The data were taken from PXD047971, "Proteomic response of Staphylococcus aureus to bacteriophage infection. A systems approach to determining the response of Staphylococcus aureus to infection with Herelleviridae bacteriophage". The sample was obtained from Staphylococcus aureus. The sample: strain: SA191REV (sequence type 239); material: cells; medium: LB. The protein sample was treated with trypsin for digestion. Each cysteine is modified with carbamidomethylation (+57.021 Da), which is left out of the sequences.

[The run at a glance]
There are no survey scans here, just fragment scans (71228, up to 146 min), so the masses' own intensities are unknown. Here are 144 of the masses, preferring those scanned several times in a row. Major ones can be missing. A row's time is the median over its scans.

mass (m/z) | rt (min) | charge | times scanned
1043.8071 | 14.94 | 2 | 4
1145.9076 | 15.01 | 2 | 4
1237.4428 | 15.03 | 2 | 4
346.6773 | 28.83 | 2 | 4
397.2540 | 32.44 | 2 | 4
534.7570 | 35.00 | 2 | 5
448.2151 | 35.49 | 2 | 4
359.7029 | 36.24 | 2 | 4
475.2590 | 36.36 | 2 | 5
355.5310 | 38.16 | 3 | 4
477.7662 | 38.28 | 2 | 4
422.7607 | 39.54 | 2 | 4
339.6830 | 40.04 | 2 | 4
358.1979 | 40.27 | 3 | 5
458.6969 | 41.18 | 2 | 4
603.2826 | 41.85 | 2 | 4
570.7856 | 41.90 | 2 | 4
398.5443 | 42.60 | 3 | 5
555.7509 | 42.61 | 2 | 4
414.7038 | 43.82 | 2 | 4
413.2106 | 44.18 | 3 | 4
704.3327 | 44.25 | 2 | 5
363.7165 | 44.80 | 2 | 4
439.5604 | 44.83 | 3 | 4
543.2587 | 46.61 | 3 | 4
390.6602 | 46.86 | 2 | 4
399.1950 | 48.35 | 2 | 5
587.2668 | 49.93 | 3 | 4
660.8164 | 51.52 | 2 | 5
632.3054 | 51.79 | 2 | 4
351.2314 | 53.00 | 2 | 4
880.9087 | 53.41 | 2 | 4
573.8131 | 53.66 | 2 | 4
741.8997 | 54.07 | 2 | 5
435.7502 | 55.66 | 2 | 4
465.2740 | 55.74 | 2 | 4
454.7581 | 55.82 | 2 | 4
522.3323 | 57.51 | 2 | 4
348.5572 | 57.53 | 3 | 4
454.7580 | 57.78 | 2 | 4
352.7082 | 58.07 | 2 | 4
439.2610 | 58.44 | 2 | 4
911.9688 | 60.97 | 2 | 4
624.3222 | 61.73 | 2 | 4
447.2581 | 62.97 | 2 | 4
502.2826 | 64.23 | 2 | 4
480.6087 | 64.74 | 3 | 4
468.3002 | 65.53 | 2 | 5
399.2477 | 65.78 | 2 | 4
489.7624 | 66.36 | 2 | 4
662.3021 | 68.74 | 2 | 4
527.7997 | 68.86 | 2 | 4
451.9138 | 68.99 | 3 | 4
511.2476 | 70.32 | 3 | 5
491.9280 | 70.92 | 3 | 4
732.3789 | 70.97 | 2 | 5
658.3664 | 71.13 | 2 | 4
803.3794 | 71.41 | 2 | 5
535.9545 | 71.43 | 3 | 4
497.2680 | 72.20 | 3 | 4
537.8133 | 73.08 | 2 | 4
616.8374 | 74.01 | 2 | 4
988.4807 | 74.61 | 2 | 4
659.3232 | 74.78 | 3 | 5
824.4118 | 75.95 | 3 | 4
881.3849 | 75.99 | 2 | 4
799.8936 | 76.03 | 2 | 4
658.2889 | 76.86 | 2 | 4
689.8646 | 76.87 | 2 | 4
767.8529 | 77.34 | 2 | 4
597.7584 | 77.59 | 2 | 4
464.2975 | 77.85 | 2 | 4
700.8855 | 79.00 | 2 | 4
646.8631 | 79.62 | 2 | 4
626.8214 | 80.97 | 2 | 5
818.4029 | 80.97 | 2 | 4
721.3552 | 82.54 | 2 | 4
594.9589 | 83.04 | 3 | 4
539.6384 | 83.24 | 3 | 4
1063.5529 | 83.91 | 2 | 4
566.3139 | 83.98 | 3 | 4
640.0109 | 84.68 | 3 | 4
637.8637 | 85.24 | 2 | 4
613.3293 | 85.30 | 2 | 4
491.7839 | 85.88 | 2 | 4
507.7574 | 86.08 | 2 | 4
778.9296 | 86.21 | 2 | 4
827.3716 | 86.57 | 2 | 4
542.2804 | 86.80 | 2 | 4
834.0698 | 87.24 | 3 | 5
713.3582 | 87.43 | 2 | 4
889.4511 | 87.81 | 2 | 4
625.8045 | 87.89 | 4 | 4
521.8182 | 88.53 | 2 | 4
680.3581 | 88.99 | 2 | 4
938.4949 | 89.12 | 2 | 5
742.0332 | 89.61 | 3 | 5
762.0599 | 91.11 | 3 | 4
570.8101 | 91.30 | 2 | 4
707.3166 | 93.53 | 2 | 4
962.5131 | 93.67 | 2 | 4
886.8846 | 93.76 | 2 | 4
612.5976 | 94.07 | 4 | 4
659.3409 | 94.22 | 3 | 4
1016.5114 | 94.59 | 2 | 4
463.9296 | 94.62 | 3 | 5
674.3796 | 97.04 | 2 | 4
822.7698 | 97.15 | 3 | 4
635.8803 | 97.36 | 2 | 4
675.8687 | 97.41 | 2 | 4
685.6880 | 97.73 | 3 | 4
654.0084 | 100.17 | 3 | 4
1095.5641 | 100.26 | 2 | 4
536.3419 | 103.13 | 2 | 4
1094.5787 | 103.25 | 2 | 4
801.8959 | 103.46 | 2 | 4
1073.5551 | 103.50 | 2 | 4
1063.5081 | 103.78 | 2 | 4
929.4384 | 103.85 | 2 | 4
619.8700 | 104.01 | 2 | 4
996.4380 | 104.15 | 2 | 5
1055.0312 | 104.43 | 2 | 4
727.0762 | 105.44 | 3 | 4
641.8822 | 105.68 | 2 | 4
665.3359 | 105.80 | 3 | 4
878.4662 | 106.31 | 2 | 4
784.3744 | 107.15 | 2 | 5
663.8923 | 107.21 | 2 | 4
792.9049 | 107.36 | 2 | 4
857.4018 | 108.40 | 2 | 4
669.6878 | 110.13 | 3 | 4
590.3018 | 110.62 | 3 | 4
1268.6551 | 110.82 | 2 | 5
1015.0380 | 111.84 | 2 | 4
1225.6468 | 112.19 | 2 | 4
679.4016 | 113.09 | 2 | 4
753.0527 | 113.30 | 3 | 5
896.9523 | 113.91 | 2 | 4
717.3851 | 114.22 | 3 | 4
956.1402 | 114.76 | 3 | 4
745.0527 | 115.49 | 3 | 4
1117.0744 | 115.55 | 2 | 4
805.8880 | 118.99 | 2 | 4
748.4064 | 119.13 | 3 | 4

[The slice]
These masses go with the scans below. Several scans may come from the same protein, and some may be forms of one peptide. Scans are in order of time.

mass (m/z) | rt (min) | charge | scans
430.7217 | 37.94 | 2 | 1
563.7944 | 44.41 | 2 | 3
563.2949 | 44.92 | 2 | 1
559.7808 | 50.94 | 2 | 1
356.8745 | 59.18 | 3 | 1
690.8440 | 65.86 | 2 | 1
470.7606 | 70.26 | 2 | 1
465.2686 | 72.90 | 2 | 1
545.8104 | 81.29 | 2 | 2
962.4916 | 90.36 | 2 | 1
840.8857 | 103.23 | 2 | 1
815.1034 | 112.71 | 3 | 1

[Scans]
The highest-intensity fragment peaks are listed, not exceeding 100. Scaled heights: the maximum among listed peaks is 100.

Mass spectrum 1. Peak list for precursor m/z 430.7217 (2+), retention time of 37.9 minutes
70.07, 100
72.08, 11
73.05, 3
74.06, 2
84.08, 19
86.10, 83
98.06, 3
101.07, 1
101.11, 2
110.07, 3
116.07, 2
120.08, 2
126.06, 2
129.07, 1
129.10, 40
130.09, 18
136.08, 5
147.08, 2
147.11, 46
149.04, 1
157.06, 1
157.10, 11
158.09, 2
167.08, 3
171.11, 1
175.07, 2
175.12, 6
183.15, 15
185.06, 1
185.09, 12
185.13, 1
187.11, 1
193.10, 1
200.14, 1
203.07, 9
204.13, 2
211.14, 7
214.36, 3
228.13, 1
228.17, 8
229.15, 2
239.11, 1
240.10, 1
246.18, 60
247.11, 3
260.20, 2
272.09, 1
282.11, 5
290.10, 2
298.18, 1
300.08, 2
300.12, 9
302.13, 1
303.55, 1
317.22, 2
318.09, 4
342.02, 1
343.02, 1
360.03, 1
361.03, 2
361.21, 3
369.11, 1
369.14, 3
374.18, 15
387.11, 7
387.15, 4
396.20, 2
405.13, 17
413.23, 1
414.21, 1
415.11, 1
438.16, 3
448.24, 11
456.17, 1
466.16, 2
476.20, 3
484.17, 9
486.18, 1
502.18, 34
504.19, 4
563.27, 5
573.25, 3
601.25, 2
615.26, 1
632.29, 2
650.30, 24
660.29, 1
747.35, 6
Peak assignments:
70.07	imm(P)
72.08	imm(V)
84.08	imm(K-NH3)
86.10	imm(L/I)
101.11	imm(K)
129.10	y1-H2O
130.09	y1-NH3
147.11	y1
157.10	PS-CO internal
167.08	PS-H2O internal
175.07	SD-CO internal
183.15	a2
185.06	SD-H2O internal
185.09	PS internal
203.07	SD internal
211.14	b2
228.17	y2-H2O
229.15	y2-NH3
246.18	y2
272.09	SDS-H2O internal
282.11	PSD-H2O internal
290.10	SDS internal
298.18	b3
300.08	DSD-H2O internal
300.12	PSD internal
302.13	SDV internal
318.09	DSD internal
361.21	y3
374.18	y7++
387.15	PSDS internal
405.13	SDSD internal
448.24	y4
502.18	PSDSD internal
563.27	y5
601.25	PSDSDV internal
615.26	b6
632.29	y6-H2O
650.30	y6
747.35	y7
Putative peptide: LPSDSDVK [near certain]

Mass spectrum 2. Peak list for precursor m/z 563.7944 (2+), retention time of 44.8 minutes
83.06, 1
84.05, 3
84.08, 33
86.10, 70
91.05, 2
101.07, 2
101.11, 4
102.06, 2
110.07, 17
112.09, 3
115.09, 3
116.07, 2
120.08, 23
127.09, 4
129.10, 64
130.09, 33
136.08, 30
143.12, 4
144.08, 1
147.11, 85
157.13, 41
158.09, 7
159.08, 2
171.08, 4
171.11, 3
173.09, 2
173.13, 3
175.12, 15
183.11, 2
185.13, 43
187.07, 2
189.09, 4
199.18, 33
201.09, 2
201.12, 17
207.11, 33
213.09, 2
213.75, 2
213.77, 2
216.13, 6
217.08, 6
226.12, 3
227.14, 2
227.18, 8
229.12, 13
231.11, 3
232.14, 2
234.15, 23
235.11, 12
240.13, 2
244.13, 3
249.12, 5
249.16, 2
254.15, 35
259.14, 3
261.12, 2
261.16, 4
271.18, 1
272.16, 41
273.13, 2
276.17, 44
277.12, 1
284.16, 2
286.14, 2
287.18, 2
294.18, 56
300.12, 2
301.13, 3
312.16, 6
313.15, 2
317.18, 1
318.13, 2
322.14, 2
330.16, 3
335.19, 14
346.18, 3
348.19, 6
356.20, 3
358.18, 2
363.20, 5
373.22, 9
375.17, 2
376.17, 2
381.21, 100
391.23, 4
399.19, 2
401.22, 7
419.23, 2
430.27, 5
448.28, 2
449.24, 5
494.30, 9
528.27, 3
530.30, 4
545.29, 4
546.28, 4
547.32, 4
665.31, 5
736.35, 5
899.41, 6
Peak assignments:
84.05	imm(E-H2O)
84.08	imm(K-NH3)
86.10	imm(L/I)
101.11	imm(K)
102.06	imm(E)
129.10	y1-H2O
130.09	y1-NH3
136.08	imm(Y)
147.11	y1
199.18	a2
227.18	b2
244.13	y2-NH3
261.16	y2
300.12	SET-H2O internal
318.13	SET internal
322.14	YAS internal
348.19	y3
449.24	y4
530.30	b5-H2O
665.31	y6
736.35	y7
899.41	y8
Putative peptide: LIYASETSNK at M+1 [near certain]

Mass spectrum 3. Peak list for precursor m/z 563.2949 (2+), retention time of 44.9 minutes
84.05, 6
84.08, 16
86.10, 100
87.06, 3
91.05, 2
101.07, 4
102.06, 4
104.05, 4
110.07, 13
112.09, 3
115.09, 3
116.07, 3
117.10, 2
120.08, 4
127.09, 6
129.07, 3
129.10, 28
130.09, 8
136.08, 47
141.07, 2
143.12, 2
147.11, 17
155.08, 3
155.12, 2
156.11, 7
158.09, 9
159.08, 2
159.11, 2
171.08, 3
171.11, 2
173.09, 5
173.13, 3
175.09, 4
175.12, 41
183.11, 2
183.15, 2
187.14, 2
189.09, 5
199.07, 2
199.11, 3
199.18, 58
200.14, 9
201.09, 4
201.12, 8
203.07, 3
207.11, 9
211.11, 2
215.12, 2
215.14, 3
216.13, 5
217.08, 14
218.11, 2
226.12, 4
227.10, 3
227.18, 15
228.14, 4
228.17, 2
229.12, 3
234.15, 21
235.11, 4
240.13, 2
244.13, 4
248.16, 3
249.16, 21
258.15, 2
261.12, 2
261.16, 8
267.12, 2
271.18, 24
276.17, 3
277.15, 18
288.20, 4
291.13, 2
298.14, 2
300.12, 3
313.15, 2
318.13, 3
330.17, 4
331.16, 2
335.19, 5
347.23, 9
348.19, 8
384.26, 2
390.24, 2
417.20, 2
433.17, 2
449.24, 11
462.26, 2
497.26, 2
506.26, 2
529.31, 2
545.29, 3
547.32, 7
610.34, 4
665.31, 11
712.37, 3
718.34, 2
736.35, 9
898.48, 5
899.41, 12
Peak assignments:
84.05	imm(E-H2O)
84.08	imm(K-NH3)
86.10	imm(L/I)
87.06	imm(N)
102.06	imm(E)
129.10	y1-H2O
130.09	y1-NH3
136.08	imm(Y)
141.07	AS-H2O internal
147.11	y1
159.08	AS internal
171.08	TS-H2O internal
189.09	TS internal
199.07	SE-H2O internal
199.18	a2
207.11	YA-CO internal
217.08	SE internal
227.18	b2
235.11	YA internal
244.13	y2-NH3
249.16	IY-CO internal
261.16	y2
277.15	IY internal
300.12	SET-H2O internal
318.13	SET internal
331.16	y3-NH3
348.19	y3
390.24	b3
449.24	y4
665.31	y6
718.34	y7-H2O
736.35	y7
899.41	y8
Putative peptide: LIYASETSNK [near certain]

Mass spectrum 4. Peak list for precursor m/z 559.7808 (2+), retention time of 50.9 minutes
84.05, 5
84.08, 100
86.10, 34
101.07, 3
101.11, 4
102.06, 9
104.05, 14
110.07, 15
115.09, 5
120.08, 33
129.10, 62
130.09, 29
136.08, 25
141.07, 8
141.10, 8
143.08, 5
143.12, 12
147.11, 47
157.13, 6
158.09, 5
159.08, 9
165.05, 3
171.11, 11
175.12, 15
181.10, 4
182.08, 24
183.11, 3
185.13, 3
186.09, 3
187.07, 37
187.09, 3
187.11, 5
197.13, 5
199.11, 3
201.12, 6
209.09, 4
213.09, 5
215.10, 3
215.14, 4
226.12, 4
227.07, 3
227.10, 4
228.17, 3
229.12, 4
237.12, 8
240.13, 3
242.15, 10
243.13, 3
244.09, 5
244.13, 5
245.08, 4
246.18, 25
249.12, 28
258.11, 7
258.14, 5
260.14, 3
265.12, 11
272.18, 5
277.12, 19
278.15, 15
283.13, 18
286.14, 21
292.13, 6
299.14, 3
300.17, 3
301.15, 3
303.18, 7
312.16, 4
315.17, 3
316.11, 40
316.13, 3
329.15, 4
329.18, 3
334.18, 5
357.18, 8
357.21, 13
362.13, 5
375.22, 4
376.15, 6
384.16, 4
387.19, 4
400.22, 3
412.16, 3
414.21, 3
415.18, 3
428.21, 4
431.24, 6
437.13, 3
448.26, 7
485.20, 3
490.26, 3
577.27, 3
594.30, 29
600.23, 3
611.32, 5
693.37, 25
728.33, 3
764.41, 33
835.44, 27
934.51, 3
Peak assignments:
84.08	imm(K-NH3)
86.10	imm(L/I)
101.11	a1
104.05	imm(M)
129.10	y1-H2O
130.09	y1-NH3
136.08	imm(Y)
147.11	y1
226.12	b2-H2O
227.10	b2-NH3
244.13	b2
260.14	y2-H2O
278.15	y2
334.18	YGI internal
384.16	YYG internal
431.24	y4-NH3
448.26	y4
485.20	TYYG internal
594.30	y5-NH3
611.32	y5
728.33	b6
Putative peptide: KDTYYGIMK [near certain]

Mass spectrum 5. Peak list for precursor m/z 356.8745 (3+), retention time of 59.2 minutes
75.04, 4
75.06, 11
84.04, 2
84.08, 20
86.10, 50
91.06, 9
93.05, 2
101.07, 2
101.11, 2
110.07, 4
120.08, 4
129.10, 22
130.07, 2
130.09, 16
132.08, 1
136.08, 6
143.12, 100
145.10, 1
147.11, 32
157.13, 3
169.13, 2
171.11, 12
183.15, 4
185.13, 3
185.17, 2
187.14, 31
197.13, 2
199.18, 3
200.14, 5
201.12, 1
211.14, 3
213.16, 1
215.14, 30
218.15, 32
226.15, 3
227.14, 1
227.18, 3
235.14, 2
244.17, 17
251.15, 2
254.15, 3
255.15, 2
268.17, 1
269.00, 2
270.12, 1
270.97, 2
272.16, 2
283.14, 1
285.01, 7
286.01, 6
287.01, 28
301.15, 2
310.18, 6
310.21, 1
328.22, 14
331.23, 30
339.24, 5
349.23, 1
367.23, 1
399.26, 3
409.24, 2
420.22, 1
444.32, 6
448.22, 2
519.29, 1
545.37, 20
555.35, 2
Peak assignments:
84.08	imm(K-NH3)
86.10	imm(L/I)
101.11	a1
120.08	imm(F)
129.10	y1-H2O
130.09	y1-NH3
136.08	imm(Y)
147.11	y1
283.14	b3-H2O
301.15	b3
310.18	y2
409.24	y3
420.22	a4
448.22	b4
Putative peptide: KGDFVIVYK [near certain]

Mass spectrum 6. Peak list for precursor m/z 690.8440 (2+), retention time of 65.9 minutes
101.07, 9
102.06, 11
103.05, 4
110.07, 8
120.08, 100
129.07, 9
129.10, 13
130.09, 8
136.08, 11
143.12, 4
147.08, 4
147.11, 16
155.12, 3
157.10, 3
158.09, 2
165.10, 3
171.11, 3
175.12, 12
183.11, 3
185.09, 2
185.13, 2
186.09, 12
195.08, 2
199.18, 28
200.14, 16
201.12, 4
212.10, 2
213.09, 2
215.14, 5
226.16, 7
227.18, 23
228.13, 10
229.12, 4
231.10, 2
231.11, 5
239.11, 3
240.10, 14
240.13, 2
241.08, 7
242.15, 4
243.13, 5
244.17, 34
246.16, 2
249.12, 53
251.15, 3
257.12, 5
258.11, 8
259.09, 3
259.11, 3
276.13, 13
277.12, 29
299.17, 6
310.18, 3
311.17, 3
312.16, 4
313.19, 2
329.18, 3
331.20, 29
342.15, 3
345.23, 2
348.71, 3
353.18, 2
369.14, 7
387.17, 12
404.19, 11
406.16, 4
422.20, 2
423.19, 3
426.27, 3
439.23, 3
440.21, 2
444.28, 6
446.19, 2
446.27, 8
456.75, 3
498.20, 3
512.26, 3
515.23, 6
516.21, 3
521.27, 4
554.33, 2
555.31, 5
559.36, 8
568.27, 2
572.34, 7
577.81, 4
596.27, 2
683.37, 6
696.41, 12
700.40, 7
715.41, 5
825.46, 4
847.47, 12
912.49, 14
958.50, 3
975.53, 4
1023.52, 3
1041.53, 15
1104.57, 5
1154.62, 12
Peak assignments:
101.07	imm(Q)
102.06	imm(E)
120.08	imm(F)
129.10	y1-H2O
130.09	y1-NH3
147.11	y1
157.10	SP-CO internal
183.11	LS-H2O internal
185.09	SP internal
201.12	LS internal
226.16	y2-H2O
231.10	EE-CO internal
240.10	EQ-H2O internal
241.08	EE-H2O internal
242.15	QL internal
244.17	y2
249.12	a2
257.12	QQ internal
258.11	EQ internal
259.09	EE internal
259.11	b2-H2O
276.13	QF internal
277.12	b2
311.17	QLS-H2O internal
313.19	y3-H2O
329.18	QLS internal
331.20	y3
404.19	QFQ internal
406.16	b3
426.27	y4-H2O
444.28	y4
516.21	b4-H2O
554.33	y5-H2O
555.31	y5-NH3
572.34	y5
683.37	y6-NH3
700.40	y6
847.47	y7
958.50	y8-NH3
975.53	y8
1104.57	y9
Putative peptide: FEEQFQQLSPK [near certain]
Likely co-fragmented peptide: LLIESEHLTVAR, charge 2, m/z 690.90; its peaks: y1 175.12, b2 227.18, y2 246.16, y3 345.23, y4 446.27, y5 559.36, y6 696.41, y7 825.46, y8 912.49, y9 1041.53, y10 1154.62

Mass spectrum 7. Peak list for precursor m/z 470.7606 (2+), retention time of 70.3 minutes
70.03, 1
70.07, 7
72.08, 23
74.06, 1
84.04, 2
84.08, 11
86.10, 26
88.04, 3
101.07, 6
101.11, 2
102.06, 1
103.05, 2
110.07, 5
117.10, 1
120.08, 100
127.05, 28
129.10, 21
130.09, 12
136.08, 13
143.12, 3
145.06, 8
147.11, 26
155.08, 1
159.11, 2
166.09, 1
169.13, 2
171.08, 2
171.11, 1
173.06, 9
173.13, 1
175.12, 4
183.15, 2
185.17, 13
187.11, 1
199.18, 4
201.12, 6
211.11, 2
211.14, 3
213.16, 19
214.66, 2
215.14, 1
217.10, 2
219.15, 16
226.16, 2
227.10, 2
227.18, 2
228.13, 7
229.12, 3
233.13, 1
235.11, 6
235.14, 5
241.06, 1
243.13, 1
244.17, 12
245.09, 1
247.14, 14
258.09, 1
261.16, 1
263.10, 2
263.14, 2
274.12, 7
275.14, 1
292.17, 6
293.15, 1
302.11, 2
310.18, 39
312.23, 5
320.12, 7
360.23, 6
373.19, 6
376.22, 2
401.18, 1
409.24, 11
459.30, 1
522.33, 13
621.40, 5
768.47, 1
Against scan 5, the neutral mass is about 128.10 Da lighter. The peaks in common include that scan's y1, y2 and y3. Moved by the same mass: scan 5's b3 to 173.06 (b2 here), b4 to 320.12 (b3 here).
Peak assignments:
72.08	imm(V)
84.08	imm(K-NH3)
86.10	imm(L/I)
88.04	imm(D)
101.11	imm(K)
120.08	imm(F)
129.10	y1-H2O
130.09	y1-NH3
136.08	imm(Y)
145.06	a2
147.11	y1
173.06	b2
185.17	VI-CO internal
213.16	VI internal
219.15	FV-CO internal
235.11	DF-CO internal
235.14	VY-CO internal
247.14	FV internal
263.10	DF internal
263.14	VY internal
292.17	y2-H2O
293.15	y2-NH3
302.11	b3-H2O
310.18	y2
312.23	VIV internal
320.12	b3
360.23	FVI internal
376.22	y6-NH3++
401.18	b4-H2O
409.24	y3
459.30	FVIV internal
522.33	y4
621.40	y5
768.47	y6
Putative peptide: GDFVIVYK [near certain]

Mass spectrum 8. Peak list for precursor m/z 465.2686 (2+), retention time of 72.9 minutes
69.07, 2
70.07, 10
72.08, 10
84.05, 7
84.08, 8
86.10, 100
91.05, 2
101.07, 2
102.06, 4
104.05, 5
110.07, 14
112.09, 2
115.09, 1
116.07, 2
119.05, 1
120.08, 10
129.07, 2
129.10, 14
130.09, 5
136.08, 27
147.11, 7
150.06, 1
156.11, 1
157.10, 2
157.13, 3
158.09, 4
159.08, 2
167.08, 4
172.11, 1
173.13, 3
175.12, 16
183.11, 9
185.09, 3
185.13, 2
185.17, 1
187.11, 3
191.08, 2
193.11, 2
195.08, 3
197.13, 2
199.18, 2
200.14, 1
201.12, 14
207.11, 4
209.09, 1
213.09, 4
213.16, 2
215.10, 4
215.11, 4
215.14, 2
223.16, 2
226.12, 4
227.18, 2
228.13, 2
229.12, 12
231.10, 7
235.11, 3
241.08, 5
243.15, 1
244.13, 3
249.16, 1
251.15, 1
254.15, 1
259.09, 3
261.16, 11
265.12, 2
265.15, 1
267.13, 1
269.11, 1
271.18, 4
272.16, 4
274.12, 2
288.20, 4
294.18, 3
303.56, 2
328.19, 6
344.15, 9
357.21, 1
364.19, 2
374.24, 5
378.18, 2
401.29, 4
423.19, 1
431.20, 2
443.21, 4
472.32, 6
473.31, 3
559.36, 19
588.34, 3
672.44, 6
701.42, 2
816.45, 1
Peak assignments:
72.08	imm(V)
84.08	imm(K-NH3)
86.10	imm(L/I)
129.10	y1-H2O
130.09	y1-NH3
147.11	y1
201.12	a2
229.12	b2
243.15	y2-H2O
244.13	y2-NH3
261.16	y2
328.19	IDV internal
344.15	DID internal
357.21	y3-NH3
374.24	y3
443.21	DIDV internal
473.31	y4
588.34	y5
701.42	y6
816.45	y7
Putative peptide: LDIDVLNK [near certain]

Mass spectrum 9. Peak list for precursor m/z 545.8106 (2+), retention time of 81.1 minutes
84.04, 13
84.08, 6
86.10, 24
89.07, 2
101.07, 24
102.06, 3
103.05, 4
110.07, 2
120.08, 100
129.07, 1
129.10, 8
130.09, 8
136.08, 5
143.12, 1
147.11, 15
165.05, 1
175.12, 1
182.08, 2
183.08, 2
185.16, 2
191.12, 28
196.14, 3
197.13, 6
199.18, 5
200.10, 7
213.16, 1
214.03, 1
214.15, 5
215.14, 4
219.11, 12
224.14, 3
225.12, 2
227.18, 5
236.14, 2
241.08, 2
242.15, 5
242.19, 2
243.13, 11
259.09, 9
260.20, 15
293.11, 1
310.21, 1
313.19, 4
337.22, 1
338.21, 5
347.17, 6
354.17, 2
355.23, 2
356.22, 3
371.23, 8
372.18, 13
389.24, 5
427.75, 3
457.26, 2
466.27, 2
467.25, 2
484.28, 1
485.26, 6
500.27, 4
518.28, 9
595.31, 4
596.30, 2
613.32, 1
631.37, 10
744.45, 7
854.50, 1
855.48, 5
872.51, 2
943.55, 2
Peak assignments:
84.04	imm(E-H2O)
84.08	imm(K-NH3)
86.10	imm(L/I)
101.07	imm(Q)
102.06	imm(E)
120.08	imm(F)
129.10	y1-H2O
130.09	y1-NH3
147.11	y1
191.12	a2
199.18	LL-CO internal
200.10	AQ internal
214.15	QL-CO internal
215.14	LE-CO internal
219.11	b2
225.12	LE-H2O internal
227.18	LL internal
241.08	EE-H2O internal
242.15	QL internal
242.19	y2-H2O
243.13	LE internal
259.09	EE internal
260.20	y2
313.19	AQL internal
338.21	LLE-H2O internal
347.17	b3
354.17	LEE-H2O internal
355.23	QLL internal
356.22	LLE internal
371.23	y3-H2O
372.18	LEE internal
389.24	y3
427.75	y7-H2O++
484.28	QLLE internal
485.26	LLEE internal
500.27	y4-H2O
518.28	y4
631.37	y5
744.45	y6
854.50	y7-H2O
855.48	y7-NH3
872.51	y7
943.55	y8
Putative peptide: FAQLLEEIK [near certain]

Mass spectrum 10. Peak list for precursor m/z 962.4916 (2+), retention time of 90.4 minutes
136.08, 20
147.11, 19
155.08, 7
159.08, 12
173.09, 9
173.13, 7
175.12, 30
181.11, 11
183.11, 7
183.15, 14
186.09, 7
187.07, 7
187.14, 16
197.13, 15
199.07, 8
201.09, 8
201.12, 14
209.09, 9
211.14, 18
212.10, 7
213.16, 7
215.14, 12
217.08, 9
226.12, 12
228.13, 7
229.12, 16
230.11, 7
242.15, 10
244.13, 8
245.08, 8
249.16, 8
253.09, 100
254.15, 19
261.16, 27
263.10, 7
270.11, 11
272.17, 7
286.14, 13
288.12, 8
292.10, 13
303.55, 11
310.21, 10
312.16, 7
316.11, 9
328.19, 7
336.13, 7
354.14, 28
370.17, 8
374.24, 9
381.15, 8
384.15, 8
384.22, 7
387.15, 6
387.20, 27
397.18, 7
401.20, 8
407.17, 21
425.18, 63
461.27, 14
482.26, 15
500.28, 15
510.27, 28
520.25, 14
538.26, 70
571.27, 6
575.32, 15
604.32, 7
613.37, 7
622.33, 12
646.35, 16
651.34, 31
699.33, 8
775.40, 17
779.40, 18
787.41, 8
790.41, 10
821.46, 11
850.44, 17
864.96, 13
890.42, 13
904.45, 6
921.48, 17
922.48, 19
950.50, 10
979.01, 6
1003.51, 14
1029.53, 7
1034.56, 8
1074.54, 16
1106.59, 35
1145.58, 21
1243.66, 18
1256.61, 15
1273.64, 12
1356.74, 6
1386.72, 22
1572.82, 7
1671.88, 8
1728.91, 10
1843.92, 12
Peak assignments:
147.11	y1
155.08	TA-H2O internal
173.09	TA internal
173.13	SL-CO internal
183.11	SL-H2O internal
186.09	AN internal
199.07	DT-H2O internal
201.09	EA internal
201.12	SL internal
217.08	DT internal
228.13	LN internal
229.12	LD internal
242.15	IQ internal
244.13	y2-NH3
245.08	DE internal
253.09	b2
261.16	y2
270.11	DTA-H2O internal
288.12	DTA internal
316.11	DEA internal
336.13	b3-H2O
354.14	b3
374.24	y3
384.22	IQAA internal
397.18	a4
401.20	DTAI internal
407.17	b4-H2O
425.18	b4
461.27	y4
510.27	a5
520.25	b5-H2O
538.26	b5
575.32	y5
646.35	y6
651.34	b6
775.40	y7
779.40	b7
850.44	b8
890.42	y8
904.45	b9-NH3
921.48	b9
922.48	b9 iso1
1003.51	y9
1034.56	b10
1074.54	y10
1145.58	y11
1256.61	y12-NH3
1273.64	y12
1386.72	y13
1671.88	y16
Putative peptide: HDTAIIQAALDEANSLNK [near certain]

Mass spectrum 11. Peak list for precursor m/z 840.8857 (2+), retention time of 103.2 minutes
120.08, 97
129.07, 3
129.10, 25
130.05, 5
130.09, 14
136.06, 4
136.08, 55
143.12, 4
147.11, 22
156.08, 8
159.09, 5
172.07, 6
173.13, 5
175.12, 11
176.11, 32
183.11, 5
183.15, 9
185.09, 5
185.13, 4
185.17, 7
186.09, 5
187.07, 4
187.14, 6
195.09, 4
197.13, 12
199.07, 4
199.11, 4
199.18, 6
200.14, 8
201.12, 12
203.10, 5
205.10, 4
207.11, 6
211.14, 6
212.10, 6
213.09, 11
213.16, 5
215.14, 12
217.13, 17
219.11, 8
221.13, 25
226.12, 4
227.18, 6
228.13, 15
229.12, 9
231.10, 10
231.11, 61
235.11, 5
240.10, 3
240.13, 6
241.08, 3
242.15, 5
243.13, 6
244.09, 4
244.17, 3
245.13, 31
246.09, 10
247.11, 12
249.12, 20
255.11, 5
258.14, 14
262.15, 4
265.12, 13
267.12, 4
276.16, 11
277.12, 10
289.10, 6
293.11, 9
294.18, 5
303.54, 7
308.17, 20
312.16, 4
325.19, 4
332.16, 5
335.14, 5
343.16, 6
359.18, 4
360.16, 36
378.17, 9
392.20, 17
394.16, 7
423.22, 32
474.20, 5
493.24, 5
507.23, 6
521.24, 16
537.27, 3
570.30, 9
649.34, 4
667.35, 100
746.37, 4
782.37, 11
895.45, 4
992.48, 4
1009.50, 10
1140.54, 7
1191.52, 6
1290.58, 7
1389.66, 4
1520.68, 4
Peak assignments:
120.08	imm(F)
129.10	y1-H2O
130.09	y1-NH3
136.08	imm(Y)
147.11	y1
185.09	DP-CO internal
200.14	NL-CO internal
201.12	LD-CO internal
203.10	TE-CO internal
213.09	DP internal
217.13	PF-CO internal
221.13	a2
228.13	NL internal
229.12	LD internal
231.10	TE internal
231.11	b2-H2O
245.13	PF internal
246.09	MN internal
249.12	b2
258.14	y2-H2O
265.12	EY-CO internal
276.16	y2
277.12	FE internal
293.11	EY internal
343.16	NLD internal
359.18	MNL internal
360.16	b3-H2O
378.17	b3
392.20	PFF internal
394.16	TEY internal
423.22	y3
474.20	MNLD internal
507.23	DPFF internal
521.24	PFFE internal
570.30	y4
649.34	y5-H2O
667.35	y5
782.37	y6
895.45	y7
992.48	y8-NH3
1009.50	y8
1140.54	y9
Putative peptide: FTEYMNLDPFFEK [near certain]

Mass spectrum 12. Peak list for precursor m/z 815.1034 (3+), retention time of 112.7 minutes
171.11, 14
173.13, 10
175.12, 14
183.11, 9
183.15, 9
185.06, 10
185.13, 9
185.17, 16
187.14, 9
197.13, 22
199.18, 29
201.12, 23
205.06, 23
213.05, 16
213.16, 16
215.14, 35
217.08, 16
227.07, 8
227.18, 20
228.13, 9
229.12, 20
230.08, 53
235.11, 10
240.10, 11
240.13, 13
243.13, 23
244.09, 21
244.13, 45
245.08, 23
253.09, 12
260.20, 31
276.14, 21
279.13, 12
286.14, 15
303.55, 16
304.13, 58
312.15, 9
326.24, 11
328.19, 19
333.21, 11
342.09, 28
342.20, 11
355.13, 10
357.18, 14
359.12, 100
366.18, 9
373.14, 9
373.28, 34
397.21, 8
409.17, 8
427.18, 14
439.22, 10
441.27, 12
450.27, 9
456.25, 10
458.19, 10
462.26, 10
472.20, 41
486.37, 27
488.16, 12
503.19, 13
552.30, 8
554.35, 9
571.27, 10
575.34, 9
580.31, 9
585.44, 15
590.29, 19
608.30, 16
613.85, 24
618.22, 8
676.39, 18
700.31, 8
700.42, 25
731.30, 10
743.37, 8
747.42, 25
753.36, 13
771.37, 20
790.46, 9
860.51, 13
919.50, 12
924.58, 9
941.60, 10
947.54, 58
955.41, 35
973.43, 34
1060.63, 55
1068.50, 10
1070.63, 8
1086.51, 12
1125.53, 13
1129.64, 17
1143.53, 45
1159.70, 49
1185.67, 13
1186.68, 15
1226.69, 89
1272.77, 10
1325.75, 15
Peak assignments:
187.14	y3++
215.14	a2
243.13	b2
260.20	y2
286.14	DLG internal
326.24	LVI internal
328.19	DLV internal
342.20	LLD internal
355.13	DEQ-H2O internal
357.18	QDL internal
366.18	LDH internal
373.14	DEQ internal
373.28	y3
441.27	DLVI internal
456.25	QDLV internal
486.37	y4
488.16	DEQD internal
503.19	DHYS internal
580.31	a5
585.44	y5
590.29	b5-H2O
608.30	b5
743.37	a6
753.36	b6-H2O
771.37	b6
924.58	y8-NH3
941.60	y8
955.41	b8-H2O
973.43	b8
1068.50	b9-H2O
1086.51	b9
1125.53	b10-H2O
1143.53	b10
1185.67	y10
1186.68	y10 iso1
Putative peptide: ELLDHYSDLGLDEQDLVILLK at M+2 [near certain]

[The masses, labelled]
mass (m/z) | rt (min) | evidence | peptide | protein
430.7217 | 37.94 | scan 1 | LPSDSDVK | DUF4889 domain-containing protein (W8U8D2)
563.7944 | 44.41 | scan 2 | LIYASETSNK at M+1 | DnaD domain protein (A0A0U1MLI2)
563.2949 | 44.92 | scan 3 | LIYASETSNK | DnaD domain protein (A0A0U1MLI2)
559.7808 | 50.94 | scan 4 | KDTYYGIMK | DUF4889 domain-containing protein (W8U8D2)
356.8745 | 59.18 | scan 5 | KGDFVIVYK | DUF4889 domain-containing protein (W8U8D2)
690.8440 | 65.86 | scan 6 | FEEQFQQLSPK | esxA
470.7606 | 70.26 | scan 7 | GDFVIVYK | DUF4889 domain-containing protein (W8U8D2)
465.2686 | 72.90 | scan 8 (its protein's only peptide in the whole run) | LDIDVLNK | Phage tail protein (A0A6G4IRL2) (rests on one peptide)
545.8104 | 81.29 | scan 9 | FAQLLEEIK | esxA
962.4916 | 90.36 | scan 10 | HDTAIIQAALDEANSLNK | DnaD domain protein (A0A0U1MLI2)
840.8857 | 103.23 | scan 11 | FTEYMNLDPFFEK | DnaD domain protein (A0A0U1MLI2)
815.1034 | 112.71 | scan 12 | ELLDHYSDLGLDEQDLVILLK at M+2 | DnaD domain protein (A0A0U1MLI2)

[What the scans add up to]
- Scans 1, 4, 5 and 7: 4 peptides of DUF4889 domain-containing protein (ACR79_08260, W8U8D2). These scans cover residues 34-42, 64-71 and 74-82 of its 118 residues.
- Scans 2, 3, 10, 11 and 12: 4 peptides of DnaD domain protein (BN1321_260093, A0A0U1MLI2). These scans cover residues 16-46, 89-101 and 154-171 of its 228 residues.
- Scans 6 and 9: 2 peptides of Type VII secretion system extracellular protein A (esxA, Q99WU4). These scans cover residues 51-61 and 65-73 of its 97 residues.